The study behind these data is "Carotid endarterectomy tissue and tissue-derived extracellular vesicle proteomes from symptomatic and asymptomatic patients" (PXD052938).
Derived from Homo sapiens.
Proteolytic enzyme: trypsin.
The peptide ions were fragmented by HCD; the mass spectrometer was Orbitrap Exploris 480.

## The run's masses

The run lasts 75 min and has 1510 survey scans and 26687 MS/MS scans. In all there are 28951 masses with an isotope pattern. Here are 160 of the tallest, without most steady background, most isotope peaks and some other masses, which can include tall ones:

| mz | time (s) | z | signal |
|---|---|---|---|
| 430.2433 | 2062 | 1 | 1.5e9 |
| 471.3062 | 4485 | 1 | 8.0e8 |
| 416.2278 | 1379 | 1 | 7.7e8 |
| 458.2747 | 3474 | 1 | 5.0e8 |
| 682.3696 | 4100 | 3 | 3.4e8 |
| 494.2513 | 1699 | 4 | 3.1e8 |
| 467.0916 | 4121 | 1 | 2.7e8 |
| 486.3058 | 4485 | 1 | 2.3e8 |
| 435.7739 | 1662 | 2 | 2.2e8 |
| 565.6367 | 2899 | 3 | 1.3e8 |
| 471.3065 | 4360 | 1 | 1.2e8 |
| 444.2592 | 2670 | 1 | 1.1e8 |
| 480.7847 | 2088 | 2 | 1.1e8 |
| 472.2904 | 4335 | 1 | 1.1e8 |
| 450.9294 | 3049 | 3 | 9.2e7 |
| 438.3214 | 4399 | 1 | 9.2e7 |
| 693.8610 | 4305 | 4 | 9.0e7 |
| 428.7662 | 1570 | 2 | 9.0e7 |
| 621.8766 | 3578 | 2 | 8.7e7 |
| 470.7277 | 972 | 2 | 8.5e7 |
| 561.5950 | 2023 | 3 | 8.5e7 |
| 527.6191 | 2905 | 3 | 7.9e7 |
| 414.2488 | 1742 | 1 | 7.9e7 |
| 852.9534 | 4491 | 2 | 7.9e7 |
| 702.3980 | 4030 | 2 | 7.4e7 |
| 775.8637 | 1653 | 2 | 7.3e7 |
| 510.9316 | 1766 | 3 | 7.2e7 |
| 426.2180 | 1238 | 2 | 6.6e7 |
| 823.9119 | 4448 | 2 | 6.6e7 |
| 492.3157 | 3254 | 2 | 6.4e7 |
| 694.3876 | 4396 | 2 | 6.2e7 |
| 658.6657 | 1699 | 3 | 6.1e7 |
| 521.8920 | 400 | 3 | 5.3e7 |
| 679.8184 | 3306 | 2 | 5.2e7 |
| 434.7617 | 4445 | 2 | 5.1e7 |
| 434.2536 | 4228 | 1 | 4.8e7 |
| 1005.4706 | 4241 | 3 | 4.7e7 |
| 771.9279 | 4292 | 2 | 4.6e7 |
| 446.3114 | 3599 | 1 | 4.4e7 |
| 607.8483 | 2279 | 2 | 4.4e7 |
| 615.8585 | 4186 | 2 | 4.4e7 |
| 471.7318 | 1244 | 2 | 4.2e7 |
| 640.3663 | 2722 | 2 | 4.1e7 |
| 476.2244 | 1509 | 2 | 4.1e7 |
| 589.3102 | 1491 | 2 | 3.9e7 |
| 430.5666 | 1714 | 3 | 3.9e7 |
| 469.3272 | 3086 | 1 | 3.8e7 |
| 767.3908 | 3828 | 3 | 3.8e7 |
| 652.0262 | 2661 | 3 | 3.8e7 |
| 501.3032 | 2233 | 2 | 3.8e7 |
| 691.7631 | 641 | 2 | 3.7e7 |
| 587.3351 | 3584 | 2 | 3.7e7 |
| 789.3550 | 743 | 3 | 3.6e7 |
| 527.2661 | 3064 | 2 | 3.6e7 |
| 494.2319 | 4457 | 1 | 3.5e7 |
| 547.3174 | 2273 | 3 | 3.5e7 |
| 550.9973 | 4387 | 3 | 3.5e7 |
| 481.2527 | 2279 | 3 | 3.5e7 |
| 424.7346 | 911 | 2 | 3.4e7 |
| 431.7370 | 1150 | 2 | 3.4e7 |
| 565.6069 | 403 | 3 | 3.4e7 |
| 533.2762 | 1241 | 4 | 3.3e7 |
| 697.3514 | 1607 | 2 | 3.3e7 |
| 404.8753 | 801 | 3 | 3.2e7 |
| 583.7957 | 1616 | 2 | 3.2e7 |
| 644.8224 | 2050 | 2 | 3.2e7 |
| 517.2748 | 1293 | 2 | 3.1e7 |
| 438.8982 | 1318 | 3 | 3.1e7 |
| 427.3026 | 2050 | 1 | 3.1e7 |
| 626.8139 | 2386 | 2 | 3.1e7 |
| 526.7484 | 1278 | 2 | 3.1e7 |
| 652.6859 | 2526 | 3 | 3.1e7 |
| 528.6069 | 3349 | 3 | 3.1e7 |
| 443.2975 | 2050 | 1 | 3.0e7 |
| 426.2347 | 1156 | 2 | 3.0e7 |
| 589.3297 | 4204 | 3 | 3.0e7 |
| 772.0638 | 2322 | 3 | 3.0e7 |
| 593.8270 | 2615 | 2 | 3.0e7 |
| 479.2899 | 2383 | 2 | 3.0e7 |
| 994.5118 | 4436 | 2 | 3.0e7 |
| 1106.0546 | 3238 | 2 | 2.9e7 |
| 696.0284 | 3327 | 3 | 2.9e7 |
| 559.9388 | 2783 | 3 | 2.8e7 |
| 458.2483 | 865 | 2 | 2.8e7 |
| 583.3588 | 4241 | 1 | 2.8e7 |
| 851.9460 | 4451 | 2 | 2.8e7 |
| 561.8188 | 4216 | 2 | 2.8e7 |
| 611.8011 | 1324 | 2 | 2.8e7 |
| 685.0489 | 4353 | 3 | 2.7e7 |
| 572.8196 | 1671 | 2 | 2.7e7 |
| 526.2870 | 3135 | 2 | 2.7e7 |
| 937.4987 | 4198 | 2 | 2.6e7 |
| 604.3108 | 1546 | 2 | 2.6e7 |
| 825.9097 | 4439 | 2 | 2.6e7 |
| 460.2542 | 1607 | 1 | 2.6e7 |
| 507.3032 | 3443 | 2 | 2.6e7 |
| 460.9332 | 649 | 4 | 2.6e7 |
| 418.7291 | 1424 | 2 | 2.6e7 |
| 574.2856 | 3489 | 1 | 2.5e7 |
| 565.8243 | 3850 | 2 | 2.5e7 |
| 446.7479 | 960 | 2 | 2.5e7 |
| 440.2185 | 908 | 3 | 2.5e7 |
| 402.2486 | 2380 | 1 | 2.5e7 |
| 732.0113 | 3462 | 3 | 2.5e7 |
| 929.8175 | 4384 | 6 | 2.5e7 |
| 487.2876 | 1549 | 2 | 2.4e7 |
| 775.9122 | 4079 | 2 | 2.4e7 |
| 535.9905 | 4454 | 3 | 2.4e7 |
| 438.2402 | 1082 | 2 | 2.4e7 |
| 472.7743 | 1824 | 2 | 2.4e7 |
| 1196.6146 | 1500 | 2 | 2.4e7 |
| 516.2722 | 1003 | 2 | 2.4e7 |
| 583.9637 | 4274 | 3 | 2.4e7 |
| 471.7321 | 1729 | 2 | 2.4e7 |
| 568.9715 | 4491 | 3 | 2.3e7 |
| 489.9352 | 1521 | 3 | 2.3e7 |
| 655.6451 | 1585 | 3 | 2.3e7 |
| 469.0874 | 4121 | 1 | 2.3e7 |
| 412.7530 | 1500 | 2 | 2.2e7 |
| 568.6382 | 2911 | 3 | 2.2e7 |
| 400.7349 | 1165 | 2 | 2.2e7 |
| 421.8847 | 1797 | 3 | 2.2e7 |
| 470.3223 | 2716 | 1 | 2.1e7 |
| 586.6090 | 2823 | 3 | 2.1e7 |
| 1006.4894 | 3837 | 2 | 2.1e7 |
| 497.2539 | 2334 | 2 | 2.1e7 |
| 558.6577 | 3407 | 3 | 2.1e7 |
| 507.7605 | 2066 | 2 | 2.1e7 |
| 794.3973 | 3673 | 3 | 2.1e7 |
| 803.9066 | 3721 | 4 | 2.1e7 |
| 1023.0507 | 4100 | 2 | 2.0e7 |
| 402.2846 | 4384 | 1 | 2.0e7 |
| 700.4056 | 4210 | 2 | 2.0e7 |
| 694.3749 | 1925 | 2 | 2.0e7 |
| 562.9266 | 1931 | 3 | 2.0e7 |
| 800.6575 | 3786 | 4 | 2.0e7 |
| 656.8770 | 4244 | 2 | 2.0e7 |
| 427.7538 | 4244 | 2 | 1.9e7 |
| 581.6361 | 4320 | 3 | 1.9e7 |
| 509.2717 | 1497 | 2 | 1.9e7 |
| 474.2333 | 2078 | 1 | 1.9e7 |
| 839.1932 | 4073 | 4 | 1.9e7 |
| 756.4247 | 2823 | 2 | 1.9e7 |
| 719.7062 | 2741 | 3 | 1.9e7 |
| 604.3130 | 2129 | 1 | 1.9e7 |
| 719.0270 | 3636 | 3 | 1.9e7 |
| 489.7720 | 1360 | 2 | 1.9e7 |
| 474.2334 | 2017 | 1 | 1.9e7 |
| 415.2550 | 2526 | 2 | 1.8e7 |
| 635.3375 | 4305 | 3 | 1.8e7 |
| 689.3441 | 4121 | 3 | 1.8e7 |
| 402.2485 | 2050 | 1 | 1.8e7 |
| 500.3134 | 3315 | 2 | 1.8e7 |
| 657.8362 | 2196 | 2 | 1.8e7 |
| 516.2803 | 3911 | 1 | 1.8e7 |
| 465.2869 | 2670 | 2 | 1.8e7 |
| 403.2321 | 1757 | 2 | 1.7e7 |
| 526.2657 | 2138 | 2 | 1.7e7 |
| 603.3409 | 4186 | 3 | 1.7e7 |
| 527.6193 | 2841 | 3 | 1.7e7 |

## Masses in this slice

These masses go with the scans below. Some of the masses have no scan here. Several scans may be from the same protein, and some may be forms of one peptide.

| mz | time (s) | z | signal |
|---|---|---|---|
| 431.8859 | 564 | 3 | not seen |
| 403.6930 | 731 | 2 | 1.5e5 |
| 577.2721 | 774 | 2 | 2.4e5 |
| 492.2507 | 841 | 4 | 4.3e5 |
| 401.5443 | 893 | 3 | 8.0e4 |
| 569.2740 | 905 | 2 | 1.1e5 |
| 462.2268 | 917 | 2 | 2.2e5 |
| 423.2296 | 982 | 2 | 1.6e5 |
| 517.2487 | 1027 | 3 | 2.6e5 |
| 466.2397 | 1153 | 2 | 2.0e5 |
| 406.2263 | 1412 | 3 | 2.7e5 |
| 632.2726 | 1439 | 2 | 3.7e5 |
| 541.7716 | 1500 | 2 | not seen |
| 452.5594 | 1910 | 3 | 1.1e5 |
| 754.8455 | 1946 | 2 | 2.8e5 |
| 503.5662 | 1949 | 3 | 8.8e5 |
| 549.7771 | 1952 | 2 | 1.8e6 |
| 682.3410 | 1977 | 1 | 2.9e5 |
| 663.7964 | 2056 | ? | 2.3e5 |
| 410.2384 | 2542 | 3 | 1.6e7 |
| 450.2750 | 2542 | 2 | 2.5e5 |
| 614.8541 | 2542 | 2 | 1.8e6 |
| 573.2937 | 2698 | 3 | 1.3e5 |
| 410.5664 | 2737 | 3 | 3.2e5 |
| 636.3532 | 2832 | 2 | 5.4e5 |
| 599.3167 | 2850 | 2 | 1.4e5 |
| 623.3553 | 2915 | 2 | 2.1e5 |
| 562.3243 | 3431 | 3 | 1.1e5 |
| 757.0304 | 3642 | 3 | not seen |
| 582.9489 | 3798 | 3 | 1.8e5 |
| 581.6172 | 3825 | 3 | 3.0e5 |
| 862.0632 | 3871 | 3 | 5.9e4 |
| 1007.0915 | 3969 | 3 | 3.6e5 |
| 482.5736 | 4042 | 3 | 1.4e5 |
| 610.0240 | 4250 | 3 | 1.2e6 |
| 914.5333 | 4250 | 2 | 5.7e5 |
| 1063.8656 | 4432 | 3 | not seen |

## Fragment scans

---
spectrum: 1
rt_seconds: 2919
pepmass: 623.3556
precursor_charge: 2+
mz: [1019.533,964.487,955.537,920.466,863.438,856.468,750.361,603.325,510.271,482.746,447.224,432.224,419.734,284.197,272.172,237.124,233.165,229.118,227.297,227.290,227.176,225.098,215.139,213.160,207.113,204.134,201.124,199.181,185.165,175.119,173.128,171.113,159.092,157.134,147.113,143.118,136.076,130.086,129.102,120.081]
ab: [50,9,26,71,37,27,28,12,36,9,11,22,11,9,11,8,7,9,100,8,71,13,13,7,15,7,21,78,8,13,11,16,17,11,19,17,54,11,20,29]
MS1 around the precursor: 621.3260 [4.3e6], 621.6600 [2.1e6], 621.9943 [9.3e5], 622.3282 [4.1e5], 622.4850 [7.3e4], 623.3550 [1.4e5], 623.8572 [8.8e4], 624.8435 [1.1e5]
Ions assigned:
- 447.224: y4
- 603.325: y5
- 750.361: y6
- 863.438: y7
- 432.224: y7^2
- 920.466: y8
- 1019.533: y9
- 510.271: y9^2
- 227.176: b2
- 856.468: y8-CH4SO
- 955.537: y9-CH4SO
- 199.181: a2
- 143.118: internal-GL-CO
- 171.113: internal-GL
- 185.165: internal-IV-CO
- 213.160: internal-IV
- 136.076: immonium Y
Candidate peptides:
1) LIVGLM(ox)RPPAY - 99%

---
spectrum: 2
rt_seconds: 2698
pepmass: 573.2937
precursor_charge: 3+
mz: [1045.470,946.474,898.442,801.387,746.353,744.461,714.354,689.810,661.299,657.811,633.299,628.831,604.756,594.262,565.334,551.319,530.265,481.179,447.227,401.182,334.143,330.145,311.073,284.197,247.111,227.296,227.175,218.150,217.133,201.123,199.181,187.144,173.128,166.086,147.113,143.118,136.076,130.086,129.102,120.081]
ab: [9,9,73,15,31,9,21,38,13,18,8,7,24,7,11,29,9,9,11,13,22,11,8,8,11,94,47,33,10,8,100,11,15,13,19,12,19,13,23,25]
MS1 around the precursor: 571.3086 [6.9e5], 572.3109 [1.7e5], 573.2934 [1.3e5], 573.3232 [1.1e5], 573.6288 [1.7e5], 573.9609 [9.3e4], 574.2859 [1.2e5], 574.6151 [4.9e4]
Ions assigned:
- 147.113: y1
- 218.150: y2
- 633.299: y5
- 801.387: y7
- 898.442: y8
- 1045.470: y9
- 604.756: y10^2
- 661.299: y11^2
- 689.810: y12^2
- 746.353: y13^2
- 227.175: b2
- 129.102: y1-H2O
- 130.086: y1-NH3
- 201.123: y2-NH3
- 657.811: y12-CH4SO^2
- 714.354: y13-CH4SO^2
- 199.181: a2
- 284.197: internal-ILG
- 311.073: internal-M(diox)M(ox)
- 334.143: internal-GLM(diox)
- 447.227: internal-LGLM(diox)
- 481.179: internal-GLM(diox)M(ox)
- 136.076: immonium Y
Candidate peptides:
1) LILGLM(diox)M(ox)PPAHYDAK - 90%

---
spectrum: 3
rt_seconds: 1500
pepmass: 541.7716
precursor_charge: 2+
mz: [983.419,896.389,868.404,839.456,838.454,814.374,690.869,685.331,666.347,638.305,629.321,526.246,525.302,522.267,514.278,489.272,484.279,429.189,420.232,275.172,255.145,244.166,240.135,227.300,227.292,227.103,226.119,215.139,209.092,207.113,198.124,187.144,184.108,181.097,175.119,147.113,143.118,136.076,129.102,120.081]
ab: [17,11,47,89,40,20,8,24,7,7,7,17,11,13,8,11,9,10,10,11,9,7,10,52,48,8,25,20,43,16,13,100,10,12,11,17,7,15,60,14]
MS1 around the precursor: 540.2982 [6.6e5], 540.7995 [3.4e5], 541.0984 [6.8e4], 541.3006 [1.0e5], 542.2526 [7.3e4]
Ions assigned:
- 147.113: y1
- 275.172: y2
- 868.404: y7
- 215.139: b2
- 129.102: y1-H2O
- 187.144: a2
- 136.076: immonium Y
Candidate peptides:
1) TITEEAYQK - 75%

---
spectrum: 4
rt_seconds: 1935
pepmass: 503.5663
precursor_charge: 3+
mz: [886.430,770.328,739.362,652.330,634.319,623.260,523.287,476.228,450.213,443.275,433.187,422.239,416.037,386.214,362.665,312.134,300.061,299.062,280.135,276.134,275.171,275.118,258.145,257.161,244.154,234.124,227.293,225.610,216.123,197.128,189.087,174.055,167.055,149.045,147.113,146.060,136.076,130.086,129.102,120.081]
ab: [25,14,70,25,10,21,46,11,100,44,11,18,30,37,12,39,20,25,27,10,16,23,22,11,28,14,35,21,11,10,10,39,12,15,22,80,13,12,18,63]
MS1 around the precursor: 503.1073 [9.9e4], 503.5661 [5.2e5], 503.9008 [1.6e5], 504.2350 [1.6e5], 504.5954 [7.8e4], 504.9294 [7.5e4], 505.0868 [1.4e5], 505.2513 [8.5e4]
Ions assigned:
- 147.113: y1
- 275.171: y2
- 422.239: y3
- 523.287: y4
- 652.330: y5
- 739.362: y6
- 886.430: y7
- 433.187: b3
- 623.260: b4
- 312.134: b4^2
- 770.328: b5
- 129.102: y1-H2O
- 130.086: y1-NH3
- 257.161: y2-H2O
- 258.145: y2-NH3
- 634.319: y5-H2O
- 476.228: internal-REW(kyn)
- 120.081: immonium F
Candidate peptides:
1) M(ox)REW(kyn)FSETFQK - 90%

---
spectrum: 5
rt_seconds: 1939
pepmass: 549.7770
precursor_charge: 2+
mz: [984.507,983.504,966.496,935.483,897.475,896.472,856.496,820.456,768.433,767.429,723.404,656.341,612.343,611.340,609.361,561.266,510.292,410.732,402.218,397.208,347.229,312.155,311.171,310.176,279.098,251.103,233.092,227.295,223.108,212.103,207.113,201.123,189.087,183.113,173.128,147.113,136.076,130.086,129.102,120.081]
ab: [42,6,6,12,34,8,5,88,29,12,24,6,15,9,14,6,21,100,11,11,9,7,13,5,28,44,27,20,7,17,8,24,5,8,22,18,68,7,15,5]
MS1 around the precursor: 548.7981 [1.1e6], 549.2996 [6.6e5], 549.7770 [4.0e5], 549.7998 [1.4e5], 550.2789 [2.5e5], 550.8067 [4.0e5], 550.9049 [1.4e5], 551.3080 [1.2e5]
Ions assigned:
- 147.113: y1
- 347.229: y3
- 510.292: y4
- 609.361: y5
- 723.404: y6
- 820.456: y7
- 410.732: y7^2
- 935.483: y8
- 279.098: b2
- 129.102: y1-H2O
- 130.086: y1-NH3
- 402.218: y7-NH3^2
- 251.103: a2
- 212.103: internal-PN
- 311.171: internal-PNV
- 561.266: internal-PNVYS
- 136.076: immonium Y
Candidate peptides:
1) YDPNVYSIK - 99%
Likely co-fragmented peptide: LSEGVTISYK (2+), giving b2 201.123, y2 310.176, y3 397.208, y5 611.340, y7 767.429, y8 896.472, y9 983.504

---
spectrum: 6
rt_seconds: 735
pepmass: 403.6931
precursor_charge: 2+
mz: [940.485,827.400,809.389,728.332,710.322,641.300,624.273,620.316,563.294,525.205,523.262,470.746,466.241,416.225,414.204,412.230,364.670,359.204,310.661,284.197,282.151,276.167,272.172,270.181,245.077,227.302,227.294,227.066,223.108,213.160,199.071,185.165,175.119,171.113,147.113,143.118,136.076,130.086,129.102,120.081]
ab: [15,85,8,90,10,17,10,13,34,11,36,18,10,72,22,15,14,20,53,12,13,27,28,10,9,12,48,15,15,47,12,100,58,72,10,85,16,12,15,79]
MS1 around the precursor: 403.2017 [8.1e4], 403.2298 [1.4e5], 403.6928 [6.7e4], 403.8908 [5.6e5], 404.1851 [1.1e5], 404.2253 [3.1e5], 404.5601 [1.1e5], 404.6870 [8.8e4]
Ions assigned:
- 175.119: y1
- 276.167: y2
- 466.241: y3
- 523.262: y4
- 620.316: y5
- 310.661: y5^2
Candidate peptides:
1) EGPGW(kyn)TR - 90%

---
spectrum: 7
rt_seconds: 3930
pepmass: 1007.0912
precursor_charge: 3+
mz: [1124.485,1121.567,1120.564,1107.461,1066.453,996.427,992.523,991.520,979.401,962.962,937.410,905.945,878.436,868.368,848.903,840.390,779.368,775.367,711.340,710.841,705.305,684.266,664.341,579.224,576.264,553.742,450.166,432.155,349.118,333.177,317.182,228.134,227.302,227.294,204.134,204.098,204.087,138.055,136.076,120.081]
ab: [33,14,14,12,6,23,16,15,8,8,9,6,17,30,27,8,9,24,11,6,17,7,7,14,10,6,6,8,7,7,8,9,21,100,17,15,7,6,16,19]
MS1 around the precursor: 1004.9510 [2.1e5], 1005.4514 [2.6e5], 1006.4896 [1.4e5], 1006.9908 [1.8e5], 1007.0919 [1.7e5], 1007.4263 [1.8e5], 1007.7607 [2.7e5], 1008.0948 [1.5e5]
Ions assigned:
- 204.134: y2
- 333.177: y3
- 576.264: y5
- 705.305: y6
- 868.368: y7
- 996.427: y8
- 1124.485: y9
- 349.118: b3
- 450.166: b4
- 684.266: b6
- 937.410: b9
- 1066.453: b10
- 979.401: y8-NH3
- 1107.461: y9-NH3
- 553.742: y9-H2O^2
- 432.155: b4-H2O
- 579.224: b5-H2O
- 228.134: internal-VQ
- 120.081: immonium F
- 136.076: immonium Y
Candidate peptides:
1) NSM(ox)TFSGPVEDM(ox)FGYTVQQYENEEGK - 90%

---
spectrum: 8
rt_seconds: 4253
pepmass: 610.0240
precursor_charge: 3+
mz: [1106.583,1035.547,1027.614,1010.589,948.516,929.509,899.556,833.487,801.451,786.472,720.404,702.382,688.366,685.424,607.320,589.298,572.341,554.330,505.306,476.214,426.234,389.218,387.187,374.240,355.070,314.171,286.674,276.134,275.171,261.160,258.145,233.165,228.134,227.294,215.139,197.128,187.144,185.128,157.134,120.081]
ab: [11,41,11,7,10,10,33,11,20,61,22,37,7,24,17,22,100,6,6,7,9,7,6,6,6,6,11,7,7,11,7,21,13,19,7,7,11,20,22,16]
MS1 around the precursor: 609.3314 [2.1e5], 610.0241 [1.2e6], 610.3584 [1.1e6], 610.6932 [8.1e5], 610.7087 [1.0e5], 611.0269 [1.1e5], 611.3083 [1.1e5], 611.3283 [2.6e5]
Ions assigned:
- 275.171: y2
- 374.240: y3
- 572.341: y5
- 286.674: y5^2
- 685.424: y6
- 786.472: y7
- 899.556: y8
- 1027.614: y9
- 261.160: b2
- 389.218: b3
- 589.298: b5
- 702.382: b6
- 801.451: b7
- 929.509: b8
- 258.145: y2-NH3
- 554.330: y5-H2O
- 1010.589: y9-NH3
- 505.306: y9-H2O^2
- 233.165: a2
- 157.134: internal-AL-CO
- 185.128: internal-AL
- 187.144: internal-IT-CO
- 197.128: internal-IT-H2O
- 215.139: internal-IT
- 228.134: internal-VQ
- 276.134: internal-FQ
- 314.171: internal-EAL
- 426.234: internal-PTVQ
- 476.214: internal-FQEA
- 120.081: immonium F
Candidate peptides:
1) IFQEALVQITLPTVQK - 99%

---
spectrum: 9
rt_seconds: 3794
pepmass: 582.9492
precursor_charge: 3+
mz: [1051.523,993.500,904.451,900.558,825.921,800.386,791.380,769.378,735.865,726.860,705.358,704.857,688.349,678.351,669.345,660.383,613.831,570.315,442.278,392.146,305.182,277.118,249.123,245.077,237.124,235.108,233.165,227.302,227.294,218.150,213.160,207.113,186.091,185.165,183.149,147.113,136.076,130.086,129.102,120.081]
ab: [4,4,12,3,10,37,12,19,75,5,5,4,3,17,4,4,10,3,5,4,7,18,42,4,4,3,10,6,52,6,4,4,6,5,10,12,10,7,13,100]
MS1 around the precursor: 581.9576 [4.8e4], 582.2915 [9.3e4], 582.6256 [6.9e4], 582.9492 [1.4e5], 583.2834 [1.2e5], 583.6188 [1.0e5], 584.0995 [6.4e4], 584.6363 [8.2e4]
Ions assigned:
- 147.113: y1
- 218.150: y2
- 305.182: y3
- 570.315: y9^2
- 613.831: y10^2
- 678.351: y11^2
- 735.865: y12^2
- 800.386: y13^2
- 277.118: b2
- 392.146: b3
- 129.102: y1-H2O
- 130.086: y1-NH3
- 669.345: y11-H2O^2
- 726.860: y12-H2O^2
- 791.380: y13-H2O^2
- 249.123: a2
- 207.113: internal-SF-CO
- 235.108: internal-SF
- 245.077: internal-ED
- 120.081: immonium F
Candidate peptides:
1) FEDESFDRLLW(kyn)SAK - 80%

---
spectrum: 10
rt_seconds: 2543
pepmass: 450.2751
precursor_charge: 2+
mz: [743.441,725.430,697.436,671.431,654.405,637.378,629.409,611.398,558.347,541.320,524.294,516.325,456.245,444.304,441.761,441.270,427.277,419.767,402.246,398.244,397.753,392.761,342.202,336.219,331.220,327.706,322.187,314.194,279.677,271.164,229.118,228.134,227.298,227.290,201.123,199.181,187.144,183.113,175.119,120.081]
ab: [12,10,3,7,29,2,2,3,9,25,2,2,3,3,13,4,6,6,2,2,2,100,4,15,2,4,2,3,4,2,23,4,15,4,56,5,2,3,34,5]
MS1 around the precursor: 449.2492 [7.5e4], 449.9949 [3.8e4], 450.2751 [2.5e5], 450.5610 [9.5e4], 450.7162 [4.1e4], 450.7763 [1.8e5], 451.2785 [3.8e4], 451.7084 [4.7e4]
Ions assigned:
- 175.119: y1
- 331.220: y2
- 444.304: y3
- 558.347: y4
- 279.677: y4^2
- 671.431: y5
- 336.219: y5^2
- 392.761: y6^2
- 229.118: b2
- 342.202: b3
- 456.245: b4
- 725.430: b6
- 314.194: y2-NH3
- 427.277: y3-NH3
- 541.320: y4-NH3
- 271.164: y4-NH3^2
- 654.405: y5-NH3
- 327.706: y5-NH3^2
- 201.123: a2
- 697.436: a6
- 441.270: p-H2O^2
- 441.761: p-NH3^2
- 228.134: internal-LN
Candidate peptides:
1) DLLNIRR - 99%

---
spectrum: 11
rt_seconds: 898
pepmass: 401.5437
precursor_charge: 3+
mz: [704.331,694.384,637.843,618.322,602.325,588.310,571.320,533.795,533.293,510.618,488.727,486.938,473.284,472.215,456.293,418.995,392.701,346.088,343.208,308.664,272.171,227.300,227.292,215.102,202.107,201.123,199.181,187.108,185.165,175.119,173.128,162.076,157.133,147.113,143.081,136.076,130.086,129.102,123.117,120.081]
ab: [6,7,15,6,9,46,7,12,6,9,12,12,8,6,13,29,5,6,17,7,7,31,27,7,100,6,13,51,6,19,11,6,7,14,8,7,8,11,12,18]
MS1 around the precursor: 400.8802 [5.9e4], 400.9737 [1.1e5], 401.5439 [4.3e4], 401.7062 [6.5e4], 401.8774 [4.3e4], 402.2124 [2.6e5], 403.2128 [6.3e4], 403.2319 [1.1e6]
Ions assigned:
- 147.113: y1
- 308.664: y5^2
- 488.727: y9^2
- 129.102: y1-H2O
- 130.086: y1-NH3
- 199.181: a2
- 120.081: immonium F
Candidate peptides:
1) IIGDTSGHFQK - 65%

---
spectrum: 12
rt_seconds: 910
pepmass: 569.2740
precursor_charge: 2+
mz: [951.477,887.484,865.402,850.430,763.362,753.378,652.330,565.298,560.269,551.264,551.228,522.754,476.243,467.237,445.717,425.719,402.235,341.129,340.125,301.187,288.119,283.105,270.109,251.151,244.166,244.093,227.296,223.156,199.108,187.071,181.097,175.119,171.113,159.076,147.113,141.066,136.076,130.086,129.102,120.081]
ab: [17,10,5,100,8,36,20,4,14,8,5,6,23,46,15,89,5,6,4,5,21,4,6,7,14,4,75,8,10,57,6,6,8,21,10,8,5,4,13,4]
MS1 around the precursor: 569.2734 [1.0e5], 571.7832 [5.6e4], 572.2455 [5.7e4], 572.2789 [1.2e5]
Ions assigned:
- 147.113: y1
- 244.166: y2
- 301.187: y3
- 402.235: y4
- 565.298: y5
- 652.330: y6
- 753.378: y7
- 850.430: y8
- 425.719: y8^2
- 951.477: y9
- 476.243: y9^2
- 187.071: b2
- 288.119: b3
- 129.102: y1-H2O
- 130.086: y1-NH3
- 467.237: y9-H2O^2
- 270.109: b3-H2O
- 159.076: a2
- 560.269: p-H2O^2
- 171.113: internal-TP-CO
- 181.097: internal-TP-H2O
- 199.108: internal-TP
- 136.076: immonium Y
Candidate peptides:
1) GETPTSYTGPK - 99%

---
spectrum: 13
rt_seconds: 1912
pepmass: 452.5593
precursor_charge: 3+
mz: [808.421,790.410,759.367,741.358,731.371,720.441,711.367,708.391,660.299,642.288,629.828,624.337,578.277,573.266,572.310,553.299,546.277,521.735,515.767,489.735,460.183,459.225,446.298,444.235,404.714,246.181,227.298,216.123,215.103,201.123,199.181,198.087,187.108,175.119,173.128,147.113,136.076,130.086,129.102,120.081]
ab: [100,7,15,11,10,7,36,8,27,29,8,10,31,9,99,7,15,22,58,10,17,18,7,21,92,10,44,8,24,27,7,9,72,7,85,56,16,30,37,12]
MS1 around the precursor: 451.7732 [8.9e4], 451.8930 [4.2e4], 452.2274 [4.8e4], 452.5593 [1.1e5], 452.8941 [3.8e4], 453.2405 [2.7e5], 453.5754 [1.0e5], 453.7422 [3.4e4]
Ions assigned:
- 147.113: y1
- 521.735: y8^2
- 578.277: y9^2
- 201.123: b2
- 129.102: y1-H2O
- 130.086: y1-NH3
- 489.735: y8-CH4SO^2
- 546.277: y9-CH4SO^2
- 173.128: a2
- 120.081: immonium F
Candidate peptides:
1) SIISM(ox)FDRENK - 90%

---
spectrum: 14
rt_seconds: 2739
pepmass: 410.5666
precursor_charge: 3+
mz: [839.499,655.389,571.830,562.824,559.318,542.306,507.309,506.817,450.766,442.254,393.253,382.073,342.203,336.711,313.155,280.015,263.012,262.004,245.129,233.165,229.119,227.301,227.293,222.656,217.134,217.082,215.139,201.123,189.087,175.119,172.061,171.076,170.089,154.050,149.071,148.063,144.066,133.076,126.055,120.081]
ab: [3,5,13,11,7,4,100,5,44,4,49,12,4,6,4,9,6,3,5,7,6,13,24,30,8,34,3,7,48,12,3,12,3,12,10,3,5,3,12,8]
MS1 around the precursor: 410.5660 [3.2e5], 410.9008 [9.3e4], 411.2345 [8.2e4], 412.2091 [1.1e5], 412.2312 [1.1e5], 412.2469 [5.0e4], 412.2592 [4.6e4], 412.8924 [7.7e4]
Ions assigned:
- 175.119: y1
- 222.656: y3^2
- 336.711: y5^2
- 393.253: y6^2
- 450.766: y7^2
- 507.309: y8^2
- 571.830: y9^2
- 217.082: b2
- 542.306: y4-NH3
- 655.389: y5-NH3
- 442.254: y7-NH3^2
- 562.824: y9-H2O^2
- 189.087: a2
- 201.123: internal-ID-CO
- 229.119: internal-ID
- 342.203: internal-IDL
Candidate peptides:
1) SEIDLLN(deam)IRR - 99%

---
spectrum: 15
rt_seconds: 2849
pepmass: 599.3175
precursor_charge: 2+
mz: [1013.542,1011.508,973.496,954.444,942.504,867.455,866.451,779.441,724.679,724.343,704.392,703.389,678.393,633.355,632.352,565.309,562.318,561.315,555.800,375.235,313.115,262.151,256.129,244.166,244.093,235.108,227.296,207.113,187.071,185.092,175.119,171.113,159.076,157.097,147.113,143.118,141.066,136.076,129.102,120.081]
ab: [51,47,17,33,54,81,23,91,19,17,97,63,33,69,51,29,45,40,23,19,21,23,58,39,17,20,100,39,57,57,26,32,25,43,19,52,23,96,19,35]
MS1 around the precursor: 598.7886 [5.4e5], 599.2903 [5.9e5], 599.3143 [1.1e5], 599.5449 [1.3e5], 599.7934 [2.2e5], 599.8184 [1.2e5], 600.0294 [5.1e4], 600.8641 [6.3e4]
Ions assigned:
- 175.119: y1
- 565.309: y4
- 678.393: y5
- 779.441: y6
- 942.504: y7
- 1013.542: y8
- 555.800: y9^2
- 185.092: b2
- 256.129: b3
- 157.097: a2
- 136.076: immonium Y
Candidate peptides:
1) SPAYTLVW(kyn)TR - 85%

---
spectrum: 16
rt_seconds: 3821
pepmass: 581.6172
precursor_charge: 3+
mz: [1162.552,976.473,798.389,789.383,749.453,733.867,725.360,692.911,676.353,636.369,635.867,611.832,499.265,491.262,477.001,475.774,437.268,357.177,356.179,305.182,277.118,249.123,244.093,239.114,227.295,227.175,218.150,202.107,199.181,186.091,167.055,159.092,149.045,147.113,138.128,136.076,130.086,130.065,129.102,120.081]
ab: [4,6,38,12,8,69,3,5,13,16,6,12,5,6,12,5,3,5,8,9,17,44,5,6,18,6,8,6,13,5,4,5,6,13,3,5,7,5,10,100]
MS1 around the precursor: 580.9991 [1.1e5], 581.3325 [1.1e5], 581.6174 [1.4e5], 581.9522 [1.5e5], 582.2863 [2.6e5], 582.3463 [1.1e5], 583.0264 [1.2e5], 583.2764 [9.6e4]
Ions assigned:
- 147.113: y1
- 218.150: y2
- 305.182: y3
- 491.262: y4
- 437.268: y7^2
- 611.832: y10^2
- 676.353: y11^2
- 733.867: y12^2
- 798.389: y13^2
- 277.118: b2
- 129.102: y1-H2O
- 130.086: y1-NH3
- 725.360: y12-NH3^2
- 789.383: y13-H2O^2
- 249.123: a2
- 199.181: internal-LL-CO
- 227.175: internal-LL
- 120.081: immonium F
- 159.092: immonium W
Candidate peptides:
1) FEDESFDRLLWSAK - 99%

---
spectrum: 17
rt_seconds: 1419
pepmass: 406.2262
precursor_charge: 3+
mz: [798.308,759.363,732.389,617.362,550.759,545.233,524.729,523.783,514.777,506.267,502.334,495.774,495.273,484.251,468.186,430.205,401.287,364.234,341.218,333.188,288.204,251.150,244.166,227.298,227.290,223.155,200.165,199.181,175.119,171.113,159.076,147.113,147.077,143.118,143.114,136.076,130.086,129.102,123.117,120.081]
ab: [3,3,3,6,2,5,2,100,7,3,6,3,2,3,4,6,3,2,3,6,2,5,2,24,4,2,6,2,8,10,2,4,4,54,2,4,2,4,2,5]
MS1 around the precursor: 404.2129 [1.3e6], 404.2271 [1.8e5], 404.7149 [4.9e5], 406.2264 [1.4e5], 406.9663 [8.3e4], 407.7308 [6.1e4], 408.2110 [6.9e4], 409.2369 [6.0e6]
Ions assigned:
- 175.119: y1
- 288.204: y2
- 401.287: y3
- 502.334: y4
- 617.362: y5
- 732.389: y6
- 495.273: y8^2
- 523.783: y9^2
- 171.113: b2
- 514.777: y9-H2O^2
- 143.118: a2
- 159.076: internal-GT
- 430.205: internal-GTRD
Candidate peptides:
1) GLGTRDN(deam)TLIR - 99%

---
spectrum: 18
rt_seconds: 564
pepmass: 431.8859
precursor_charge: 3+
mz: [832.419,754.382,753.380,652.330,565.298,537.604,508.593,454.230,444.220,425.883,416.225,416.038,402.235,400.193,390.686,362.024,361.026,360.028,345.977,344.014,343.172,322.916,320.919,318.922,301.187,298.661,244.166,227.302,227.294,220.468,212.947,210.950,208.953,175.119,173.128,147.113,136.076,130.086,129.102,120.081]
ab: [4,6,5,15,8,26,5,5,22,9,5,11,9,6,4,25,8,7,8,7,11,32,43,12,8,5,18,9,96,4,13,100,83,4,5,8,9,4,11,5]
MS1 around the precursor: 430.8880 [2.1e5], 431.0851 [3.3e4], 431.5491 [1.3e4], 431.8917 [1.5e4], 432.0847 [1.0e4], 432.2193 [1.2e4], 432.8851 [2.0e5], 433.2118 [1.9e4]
Against scan 12, this peptide measures about 156.10 Da heavier. Shared peaks include that scan's y1, y2, y3, y4, y5, y6 and y7. Shifted by that mass: that scan's b2 to 343.172 (b3 here), b3 to 444.220 (b4 here).
Ions assigned:
- 147.113: y1
- 244.166: y2
- 301.187: y3
- 402.235: y4
- 565.298: y5
- 652.330: y6
- 753.380: y7
- 343.172: b3
- 444.220: b4
- 129.102: y1-H2O
- 130.086: y1-NH3
- 832.419: y8-H2O
- 416.225: a4
- 425.883: p-H2O^3
- 136.076: immonium Y
Candidate peptides:
1) RGETPTSYTGPK - 99%

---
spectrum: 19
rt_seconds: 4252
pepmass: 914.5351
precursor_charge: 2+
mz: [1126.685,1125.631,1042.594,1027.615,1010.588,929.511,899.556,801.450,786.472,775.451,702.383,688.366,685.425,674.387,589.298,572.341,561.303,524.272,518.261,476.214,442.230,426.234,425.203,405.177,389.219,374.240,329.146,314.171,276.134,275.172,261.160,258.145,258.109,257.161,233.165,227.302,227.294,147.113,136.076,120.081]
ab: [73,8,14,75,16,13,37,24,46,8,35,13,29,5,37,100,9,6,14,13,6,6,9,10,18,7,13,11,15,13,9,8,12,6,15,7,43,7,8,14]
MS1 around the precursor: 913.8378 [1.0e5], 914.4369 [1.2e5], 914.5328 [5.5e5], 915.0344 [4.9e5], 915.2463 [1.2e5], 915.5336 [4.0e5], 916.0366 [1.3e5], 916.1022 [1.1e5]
The same neutral mass as scan 8, at another charge and at about the same time. The peaks in common include scan 8's b8, y2, y3, y5, y6, y7, y8 and y9.
Ions assigned:
- 147.113: y1
- 275.172: y2
- 374.240: y3
- 572.341: y5
- 685.425: y6
- 786.472: y7
- 899.556: y8
- 1027.615: y9
- 1126.685: y10
- 261.160: b2
- 389.219: b3
- 518.261: b4
- 589.298: b5
- 702.383: b6
- 801.450: b7
- 929.511: b8
- 1042.594: b9
- 257.161: y2-H2O
- 258.145: y2-NH3
- 1010.588: y9-NH3
- 775.451: y14-H2O^2
- 1125.631: b10-H2O
- 233.165: a2
- 561.303: a5
- 674.387: a6
- 258.109: internal-QE
- 276.134: internal-FQ
- 314.171: internal-EAL
- 329.146: internal-QEA
- 405.177: internal-FQE
- 426.234: internal-PTVQ
- 442.230: internal-QEAL
- 476.214: internal-FQEA
- 120.081: immonium F
Candidate peptides:
1) IFQEALVQITLPTVQK - 99%

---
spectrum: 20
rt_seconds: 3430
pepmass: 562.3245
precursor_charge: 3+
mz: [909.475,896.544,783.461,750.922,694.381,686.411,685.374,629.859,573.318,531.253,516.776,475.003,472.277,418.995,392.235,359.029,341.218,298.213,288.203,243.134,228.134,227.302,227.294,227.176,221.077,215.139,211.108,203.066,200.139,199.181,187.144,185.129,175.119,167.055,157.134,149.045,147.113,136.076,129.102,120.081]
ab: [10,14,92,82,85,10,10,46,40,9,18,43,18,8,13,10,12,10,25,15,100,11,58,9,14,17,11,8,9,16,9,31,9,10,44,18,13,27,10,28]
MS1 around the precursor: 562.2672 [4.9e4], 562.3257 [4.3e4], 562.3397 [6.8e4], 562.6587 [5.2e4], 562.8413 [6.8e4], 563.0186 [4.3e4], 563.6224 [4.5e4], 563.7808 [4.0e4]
Ions assigned:
- 175.119: y1
- 288.203: y2
- 516.776: y9^2
- 573.318: y10^2
- 629.859: y11^2
- 694.381: y12^2
- 750.922: y13^2
- 185.129: b2
- 298.213: b3
- 685.374: y12-H2O^2
- 157.134: a2
Candidate peptides:
1) ALIEILATRTN(deam)AEIR - 80%

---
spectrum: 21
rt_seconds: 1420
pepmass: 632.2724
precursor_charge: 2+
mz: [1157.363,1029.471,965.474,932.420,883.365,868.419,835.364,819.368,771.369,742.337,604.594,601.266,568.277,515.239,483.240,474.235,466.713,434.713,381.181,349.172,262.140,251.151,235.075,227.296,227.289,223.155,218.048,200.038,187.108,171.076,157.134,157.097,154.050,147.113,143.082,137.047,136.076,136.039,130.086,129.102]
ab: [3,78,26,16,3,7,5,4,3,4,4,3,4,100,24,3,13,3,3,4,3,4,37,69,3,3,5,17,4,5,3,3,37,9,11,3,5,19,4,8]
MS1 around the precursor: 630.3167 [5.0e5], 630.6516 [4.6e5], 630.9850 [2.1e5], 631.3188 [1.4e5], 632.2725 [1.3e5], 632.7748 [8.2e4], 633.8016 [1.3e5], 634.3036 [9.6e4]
Ions assigned:
- 147.113: y1
- 381.181: y3
- 601.266: y5
- 835.364: y7
- 932.420: y8
- 466.713: y8^2
- 1029.471: y9
- 515.239: y9^2
- 235.075: b2
- 883.365: b8
- 129.102: y1-H2O
- 130.086: y1-NH3
- 771.369: y7-CH4SO
- 868.419: y8-CH4SO
- 434.713: y8-CH4SO^2
- 965.474: y9-CH4SO
- 483.240: y9-CH4SO^2
- 171.076: b2-CH4SO
- 819.368: b8-CH4SO
- 136.076: immonium Y
Candidate peptides:
1) SM(ox)PPSFGYSM(ox)K - 99%

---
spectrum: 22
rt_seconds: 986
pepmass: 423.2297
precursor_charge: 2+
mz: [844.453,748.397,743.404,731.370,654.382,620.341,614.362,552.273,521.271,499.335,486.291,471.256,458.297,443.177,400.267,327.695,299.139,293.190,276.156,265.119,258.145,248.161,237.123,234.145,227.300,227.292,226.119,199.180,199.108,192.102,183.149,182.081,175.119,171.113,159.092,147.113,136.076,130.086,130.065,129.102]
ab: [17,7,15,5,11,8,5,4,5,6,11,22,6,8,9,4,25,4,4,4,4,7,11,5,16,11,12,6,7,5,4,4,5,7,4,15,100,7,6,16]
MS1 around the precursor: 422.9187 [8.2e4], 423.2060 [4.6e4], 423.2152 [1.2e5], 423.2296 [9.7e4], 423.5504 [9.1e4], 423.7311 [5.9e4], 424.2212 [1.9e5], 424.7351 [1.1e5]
Ions assigned:
- 147.113: y1
- 234.145: y2
- 521.271: y4
- 620.341: y5
- 748.397: y6
- 226.119: b2
- 129.102: y1-H2O
- 130.086: y1-NH3
- 731.370: y6-NH3
- 159.092: immonium W
Candidate peptides:
1) PQVTWSK - 99%

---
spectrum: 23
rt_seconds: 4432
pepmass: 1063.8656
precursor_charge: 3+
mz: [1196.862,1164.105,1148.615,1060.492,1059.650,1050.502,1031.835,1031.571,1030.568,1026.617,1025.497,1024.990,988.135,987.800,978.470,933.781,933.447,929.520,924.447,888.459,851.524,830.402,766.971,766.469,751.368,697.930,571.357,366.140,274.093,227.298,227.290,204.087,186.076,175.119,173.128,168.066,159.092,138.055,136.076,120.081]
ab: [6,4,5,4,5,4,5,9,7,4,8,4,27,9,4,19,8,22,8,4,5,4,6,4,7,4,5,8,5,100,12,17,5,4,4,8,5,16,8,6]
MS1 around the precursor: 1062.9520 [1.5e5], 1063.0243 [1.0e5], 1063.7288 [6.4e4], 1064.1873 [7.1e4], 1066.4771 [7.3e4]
Ions assigned:
- 175.119: y1
- 571.357: y5
- 929.520: y8
- 1030.568: y9
- 830.402: b8
- 1060.492: b10
- 978.470: b19-H2O^2
- 120.081: immonium F
- 159.092: immonium W
- 1031.571: y9 isotope
Candidate peptides:
1) DRSGVISDTELQQALSN(deam)GTWTPFNPVTVR - 25%
2) DRSGVISDTELQ(deam)QALSNGTWTPFNPVTVR - 15%
3) DRSGVISDTELQQ(deam)ALSNGTWTPFNPVTVR - 15%

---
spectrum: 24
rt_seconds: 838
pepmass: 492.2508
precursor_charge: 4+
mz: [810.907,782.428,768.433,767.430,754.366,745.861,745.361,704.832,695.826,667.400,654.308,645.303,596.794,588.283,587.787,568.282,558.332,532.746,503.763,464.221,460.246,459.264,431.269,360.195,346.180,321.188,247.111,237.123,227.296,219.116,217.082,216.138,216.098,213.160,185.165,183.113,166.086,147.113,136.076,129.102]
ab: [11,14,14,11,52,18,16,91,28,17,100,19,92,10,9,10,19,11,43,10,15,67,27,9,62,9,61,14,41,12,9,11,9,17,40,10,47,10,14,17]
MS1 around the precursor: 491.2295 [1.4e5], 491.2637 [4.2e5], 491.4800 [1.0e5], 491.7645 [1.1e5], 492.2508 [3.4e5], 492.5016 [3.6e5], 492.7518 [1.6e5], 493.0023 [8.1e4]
Ions assigned:
- 147.113: y1
- 667.400: y5
- 782.428: y6
- 460.246: y7^2
- 503.763: y8^2
- 568.282: y9^2
- 596.794: y10^2
- 654.308: y11^2
- 704.832: y12^2
- 754.366: y13^2
- 810.907: y14^2
- 247.111: b2
- 346.180: b3
- 459.264: b4
- 558.332: b5
- 129.102: y1-H2O
- 587.787: y10-H2O^2
- 588.283: y10-NH3^2
- 645.303: y11-H2O^2
- 695.826: y12-H2O^2
- 745.361: y13-H2O^2
- 183.113: b2-CH4SO
- 767.430: b8-CH4SO
- 219.116: a2
- 431.269: a4
- 185.165: internal-VI-CO
- 213.160: internal-VI
- 217.082: internal-TD
- 360.195: internal-M(ox)VI
- 745.861: y13-H2O^2 isotope
Candidate peptides:
1) VM(ox)VIVTDGESHDNHRLK - 99%

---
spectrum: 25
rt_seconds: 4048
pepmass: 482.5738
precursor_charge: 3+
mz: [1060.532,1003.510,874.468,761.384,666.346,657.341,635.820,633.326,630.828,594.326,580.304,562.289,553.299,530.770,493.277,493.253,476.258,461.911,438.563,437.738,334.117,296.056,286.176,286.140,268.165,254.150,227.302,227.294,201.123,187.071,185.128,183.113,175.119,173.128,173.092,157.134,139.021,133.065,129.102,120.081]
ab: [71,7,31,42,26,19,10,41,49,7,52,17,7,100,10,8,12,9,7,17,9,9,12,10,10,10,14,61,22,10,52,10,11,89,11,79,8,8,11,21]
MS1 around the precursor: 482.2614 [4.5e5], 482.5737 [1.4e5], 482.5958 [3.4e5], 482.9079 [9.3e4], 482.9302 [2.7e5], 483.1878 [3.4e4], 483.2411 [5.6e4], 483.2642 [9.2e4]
Ions assigned:
- 493.277: y4
- 594.326: y5
- 129.102: y1-H2O
- 476.258: y4-NH3
- 120.081: immonium F
Candidate peptides:
1) AGVNFSEFTGVW(kyn)K - 35%

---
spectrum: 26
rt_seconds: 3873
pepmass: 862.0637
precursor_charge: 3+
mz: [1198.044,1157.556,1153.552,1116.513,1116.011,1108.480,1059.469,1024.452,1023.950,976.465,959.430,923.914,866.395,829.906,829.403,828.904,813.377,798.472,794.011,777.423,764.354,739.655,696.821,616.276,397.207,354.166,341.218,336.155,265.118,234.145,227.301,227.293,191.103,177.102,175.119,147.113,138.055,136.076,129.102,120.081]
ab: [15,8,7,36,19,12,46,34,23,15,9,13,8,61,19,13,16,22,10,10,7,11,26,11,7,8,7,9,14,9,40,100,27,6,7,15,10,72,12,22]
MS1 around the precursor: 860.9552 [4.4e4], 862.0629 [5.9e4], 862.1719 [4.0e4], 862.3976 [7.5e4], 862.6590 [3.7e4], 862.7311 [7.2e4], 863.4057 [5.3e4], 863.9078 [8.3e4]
Ions assigned:
- 191.103: y2
- 354.166: y3
- 829.403: b7
- 976.465: b8
- 696.821: b12^2
- 866.395: b15^2
- 923.914: b16^2
- 959.430: b17^2
- 1023.950: b18^2
- 1059.469: b19^2
- 1116.011: b20^2
- 336.155: y3-H2O
- 120.081: immonium F
- 136.076: immonium Y
- 1024.452: b18^2 isotope
- 1116.513: b20^2 isotope
Candidate peptides:
1) YRGSIHDFPGFDPNQDAEALYTA - 90%

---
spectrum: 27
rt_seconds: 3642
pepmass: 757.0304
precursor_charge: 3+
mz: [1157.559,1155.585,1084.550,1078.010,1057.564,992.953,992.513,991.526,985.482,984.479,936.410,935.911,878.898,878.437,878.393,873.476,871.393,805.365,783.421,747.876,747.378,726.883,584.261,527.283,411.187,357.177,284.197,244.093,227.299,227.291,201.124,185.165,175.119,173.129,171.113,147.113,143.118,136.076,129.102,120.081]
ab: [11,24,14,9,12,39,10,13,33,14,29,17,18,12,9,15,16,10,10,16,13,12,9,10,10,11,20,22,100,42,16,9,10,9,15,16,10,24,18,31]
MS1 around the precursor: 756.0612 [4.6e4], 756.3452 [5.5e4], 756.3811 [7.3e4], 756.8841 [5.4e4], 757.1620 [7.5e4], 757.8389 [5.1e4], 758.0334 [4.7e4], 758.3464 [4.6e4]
Ions assigned: no ion series assigned
Candidate peptides: unassigned

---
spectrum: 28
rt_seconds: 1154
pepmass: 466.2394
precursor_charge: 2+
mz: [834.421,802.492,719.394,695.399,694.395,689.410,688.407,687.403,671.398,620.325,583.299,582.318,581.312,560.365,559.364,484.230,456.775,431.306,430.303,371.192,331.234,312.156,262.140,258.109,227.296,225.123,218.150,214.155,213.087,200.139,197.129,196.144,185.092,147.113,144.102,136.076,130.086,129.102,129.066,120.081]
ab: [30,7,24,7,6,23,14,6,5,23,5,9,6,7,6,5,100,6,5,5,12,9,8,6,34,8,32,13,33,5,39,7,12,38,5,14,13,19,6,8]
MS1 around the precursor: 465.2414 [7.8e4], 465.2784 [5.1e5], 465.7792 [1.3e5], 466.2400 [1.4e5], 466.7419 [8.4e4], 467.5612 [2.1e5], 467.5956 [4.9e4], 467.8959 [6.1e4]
Ions assigned:
- 147.113: y1
- 262.140: y2
- 620.325: y6
- 719.394: y7
- 834.421: y8
- 213.087: b2
- 312.156: b3
- 129.102: y1-H2O
- 130.086: y1-NH3
- 185.092: a2
Candidate peptides:
1) PDVSSALDK - 99%

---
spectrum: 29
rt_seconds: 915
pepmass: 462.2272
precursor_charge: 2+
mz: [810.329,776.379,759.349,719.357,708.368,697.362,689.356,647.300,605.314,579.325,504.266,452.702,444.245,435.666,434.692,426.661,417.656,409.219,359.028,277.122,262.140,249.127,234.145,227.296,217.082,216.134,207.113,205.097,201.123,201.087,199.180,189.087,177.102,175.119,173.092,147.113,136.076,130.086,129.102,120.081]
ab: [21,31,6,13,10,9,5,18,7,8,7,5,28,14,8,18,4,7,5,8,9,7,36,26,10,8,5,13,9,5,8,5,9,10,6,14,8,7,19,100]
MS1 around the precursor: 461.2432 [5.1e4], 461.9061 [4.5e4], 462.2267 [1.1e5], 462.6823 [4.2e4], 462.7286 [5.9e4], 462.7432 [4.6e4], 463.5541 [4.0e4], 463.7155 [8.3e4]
Ions assigned:
- 147.113: y1
- 262.140: y2
- 504.266: y4
- 605.314: y5
- 719.357: y6
- 776.379: y7
- 205.097: b2
- 129.102: y1-H2O
- 130.086: y1-NH3
- 759.349: y7-NH3
- 177.102: a2
- 120.081: immonium F
Candidate peptides:
1) FGNTLEDK - 99%

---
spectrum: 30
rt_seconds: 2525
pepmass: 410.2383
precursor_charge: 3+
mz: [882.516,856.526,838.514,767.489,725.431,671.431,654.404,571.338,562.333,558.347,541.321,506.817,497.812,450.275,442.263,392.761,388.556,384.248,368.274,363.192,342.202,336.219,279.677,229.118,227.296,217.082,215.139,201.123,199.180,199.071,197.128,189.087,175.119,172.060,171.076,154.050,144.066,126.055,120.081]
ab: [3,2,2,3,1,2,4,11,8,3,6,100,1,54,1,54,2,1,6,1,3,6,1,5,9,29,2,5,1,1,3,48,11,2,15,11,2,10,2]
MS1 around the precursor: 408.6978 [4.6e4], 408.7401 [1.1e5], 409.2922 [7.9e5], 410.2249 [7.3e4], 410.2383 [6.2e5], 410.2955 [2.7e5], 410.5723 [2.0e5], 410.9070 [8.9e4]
Relative to scan 14, this peptide measures about 0.98 Da lighter. Recurring here: that scan's b2 and y1. Shifted by that mass, divided by the ion's charge: that scan's y5^2 to 336.219, y6^2 to 392.761, y7^2 to 450.275, y8^2 to 506.817, y9^2 to 571.338.
Ions assigned:
- 175.119: y1
- 558.347: y4
- 279.677: y4^2
- 671.431: y5
- 336.219: y5^2
- 392.761: y6^2
- 450.275: y7^2
- 506.817: y8^2
- 571.338: y9^2
- 217.082: b2
- 541.321: y4-NH3
- 654.404: y5-NH3
- 767.489: y6-NH3
- 384.248: y6-NH3^2
- 882.516: y7-NH3
- 497.812: y8-H2O^2
- 562.333: y9-H2O^2
- 199.071: b2-H2O
- 189.087: a2
- 201.123: internal-ID-CO
- 229.118: internal-ID
- 342.202: internal-IDL
Candidate peptides:
1) SEIDLLNIRR - 99%

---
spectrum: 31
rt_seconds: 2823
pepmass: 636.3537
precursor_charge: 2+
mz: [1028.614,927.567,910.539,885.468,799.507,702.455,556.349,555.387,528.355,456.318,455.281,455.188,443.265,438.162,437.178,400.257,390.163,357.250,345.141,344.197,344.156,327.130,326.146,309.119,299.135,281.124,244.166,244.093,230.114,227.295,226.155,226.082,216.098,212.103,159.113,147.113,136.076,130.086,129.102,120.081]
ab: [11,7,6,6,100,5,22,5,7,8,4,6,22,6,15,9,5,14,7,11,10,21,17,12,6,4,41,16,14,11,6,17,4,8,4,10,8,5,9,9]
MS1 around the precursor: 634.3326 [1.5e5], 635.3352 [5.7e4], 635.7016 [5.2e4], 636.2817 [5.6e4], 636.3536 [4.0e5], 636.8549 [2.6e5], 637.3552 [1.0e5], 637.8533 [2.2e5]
Ions assigned:
- 147.113: y1
- 244.166: y2
- 357.250: y3
- 456.318: y4
- 555.387: y5
- 702.455: y6
- 799.507: y7
- 400.257: y7^2
- 927.567: y8
- 1028.614: y9
- 244.093: b2
- 345.141: b3
- 129.102: y1-H2O
- 130.086: y1-NH3
- 226.155: y2-H2O
- 910.539: y8-NH3
- 226.082: b2-H2O
- 327.130: b3-H2O
- 455.188: b4-H2O
- 216.098: a2
- 212.103: internal-TQ-H2O
- 230.114: internal-TQ
- 326.146: internal-NTQ-H2O
- 344.156: internal-NTQ
- 344.197: internal-PFV
- 443.265: internal-PFVV
- 556.349: internal-PFVVL
- 120.081: immonium F
Candidate peptides:
1) ENTQPFVVLPK - 99%

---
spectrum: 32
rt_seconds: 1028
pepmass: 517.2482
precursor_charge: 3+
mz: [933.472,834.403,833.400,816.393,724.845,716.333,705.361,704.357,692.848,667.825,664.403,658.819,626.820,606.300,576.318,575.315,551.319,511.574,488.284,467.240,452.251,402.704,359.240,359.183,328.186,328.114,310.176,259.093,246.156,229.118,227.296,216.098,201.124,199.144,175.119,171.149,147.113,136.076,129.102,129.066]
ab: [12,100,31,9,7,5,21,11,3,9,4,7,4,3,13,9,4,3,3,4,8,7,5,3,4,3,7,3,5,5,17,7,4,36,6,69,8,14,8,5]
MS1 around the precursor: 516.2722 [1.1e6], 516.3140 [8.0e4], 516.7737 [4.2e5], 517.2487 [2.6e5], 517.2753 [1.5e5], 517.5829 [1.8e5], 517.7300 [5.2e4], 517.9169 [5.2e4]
Ions assigned:
- 147.113: y1
- 310.176: y2
- 452.251: y4
- 551.319: y5
- 664.403: y6
- 667.825: y11^2
- 724.845: y12^2
- 216.098: b2
- 129.102: y1-H2O
- 658.819: y11-H2O^2
- 692.848: y12-CH4SO^2
- 716.333: y12-NH3^2
- 328.114: b3-NH3
- 511.574: p-NH3^3
- 136.076: immonium Y
Candidate peptides:
1) TNEQ(deam)M(ox)HQLVAAYK - 50%
2) TNEQM(ox)HQ(deam)LVAAYK - 45%

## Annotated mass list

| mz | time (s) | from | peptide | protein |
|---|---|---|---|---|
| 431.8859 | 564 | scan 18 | RGETPTSYTGPK | MAMDC2 |
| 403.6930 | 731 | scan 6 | EGPGW(kyn)TR | MAMDC2 |
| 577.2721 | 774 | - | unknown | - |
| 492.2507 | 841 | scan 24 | VM(ox)VIVTDGESHDNHRLK | ITGA1 |
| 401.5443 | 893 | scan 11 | IIGDTSGHFQK (uncertain) | ANXA6, if the peptide is right |
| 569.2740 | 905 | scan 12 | GETPTSYTGPK | MAMDC2 |
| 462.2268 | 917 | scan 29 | FGNTLEDK | APOC1 |
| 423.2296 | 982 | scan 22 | PQVTWSK | HSPG2 |
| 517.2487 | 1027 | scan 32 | TNEQ(deam)M(ox)HQLVAAYK (site uncertain) | ANXA6 |
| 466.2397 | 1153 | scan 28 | PDVSSALDK | APOC1 |
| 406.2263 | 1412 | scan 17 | GLGTRDN(deam)TLIR | ANXA6 |
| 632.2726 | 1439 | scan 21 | SM(ox)PPSFGYSM(ox)K | ITGAV |
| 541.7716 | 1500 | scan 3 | TITEEAYQK (uncertain) | PDE4D (or a close relative), if the peptide is right |
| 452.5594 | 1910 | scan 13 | SIISM(ox)FDRENK | PDCD6 |
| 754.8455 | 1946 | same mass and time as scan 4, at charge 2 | M(ox)REW(kyn)FSETFQK | APOC1 |
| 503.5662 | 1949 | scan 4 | M(ox)REW(kyn)FSETFQK | APOC1 |
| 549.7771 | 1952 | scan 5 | YDPNVYSIK | ITGAV |
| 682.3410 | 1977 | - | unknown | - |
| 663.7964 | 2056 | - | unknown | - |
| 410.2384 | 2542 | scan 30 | SEIDLLNIRR | ANXA6 |
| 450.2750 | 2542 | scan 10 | DLLNIRR | ANXA6 |
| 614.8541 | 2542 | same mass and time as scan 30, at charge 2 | SEIDLLNIRR | ANXA6 |
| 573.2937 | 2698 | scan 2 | LILGLM(diox)M(ox)PPAHYDAK | ANXA6 |
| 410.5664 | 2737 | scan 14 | SEIDLLN(deam)IRR | ANXA6 |
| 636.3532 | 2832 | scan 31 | ENTQPFVVLPK | NIBAN1 |
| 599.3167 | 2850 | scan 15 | SPAYTLVW(kyn)TR | HSPG2 |
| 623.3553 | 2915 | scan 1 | LIVGLM(ox)RPPAY | ANXA6 |
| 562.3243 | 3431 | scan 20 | ALIEILATRTN(deam)AEIR (uncertain) | ANXA6, if the peptide is right |
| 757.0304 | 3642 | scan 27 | unknown | - |
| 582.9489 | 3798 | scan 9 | FEDESFDRLLW(kyn)SAK (uncertain) | MAMDC2, if the peptide is right |
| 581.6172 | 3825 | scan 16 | FEDESFDRLLWSAK | MAMDC2 |
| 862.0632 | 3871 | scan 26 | YRGSIHDFPGFDPNQDAEALYTA | ANXA6 |
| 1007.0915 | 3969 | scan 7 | NSM(ox)TFSGPVEDM(ox)FGYTVQQYENEEGK | ITGA1 |
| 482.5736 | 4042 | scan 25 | AGVNFSEFTGVW(kyn)K (only a guess) | PDCD6, if the peptide is right |
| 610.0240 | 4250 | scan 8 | IFQEALVQITLPTVQK | NIBAN1 |
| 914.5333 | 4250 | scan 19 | IFQEALVQITLPTVQK | NIBAN1 |
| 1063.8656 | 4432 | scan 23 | DRSGVISDTELQQALSN(deam)GTWTPFNPVTVR (only a guess) | PDCD6, if the peptide is right |

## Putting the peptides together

- Scans 1, 2, 10, 14, 17, 26, 30 and 32: 7 peptides of Annexin A6 (ANXA6, P08133). These scans cover residues 10-32, 85-95, 123-135, 266-276, 428-442 and 630-639 of its 673 residues. Scans 11 and 20 may belong here too.
- Scans 4, 28 and 29: 3 peptides of Apolipoprotein C-I (APOC1, P02654). These scans cover residues 28-36, 40-47 and 64-74 of its 83 residues.
- Scans 5 and 21: 2 peptides of Integrin alpha-V (ITGAV, P06756). These scans cover residues 225-233 and 429-439 of its 1048 residues.
- Scans 6, 12, 16 and 18: 4 peptides of MAM domain-containing protein 2 (MAMDC2, Q7Z304). These scans cover residues 106-119, 356-362 and 532-543 of its 686 residues. Scan 9 may belong here too.
- Scans 7 and 24: 2 peptides of Integrin alpha-1 (ITGA1, P56199). These scans cover residues 35-60 and 275-291 of its 1179 residues.
- Scans 8, 19 and 31: 2 peptides of Protein Niban 1 (NIBAN1, Q9BZQ8). These scans cover residues 150-160 and 495-510 of its 928 residues.
- Scans 15 and 22: 2 peptides of Basement membrane-specific heparan sulfate proteoglycan core protein (HSPG2, P98160). These scans cover residues 1799-1808 and 3518-3524 of its 4391 residues.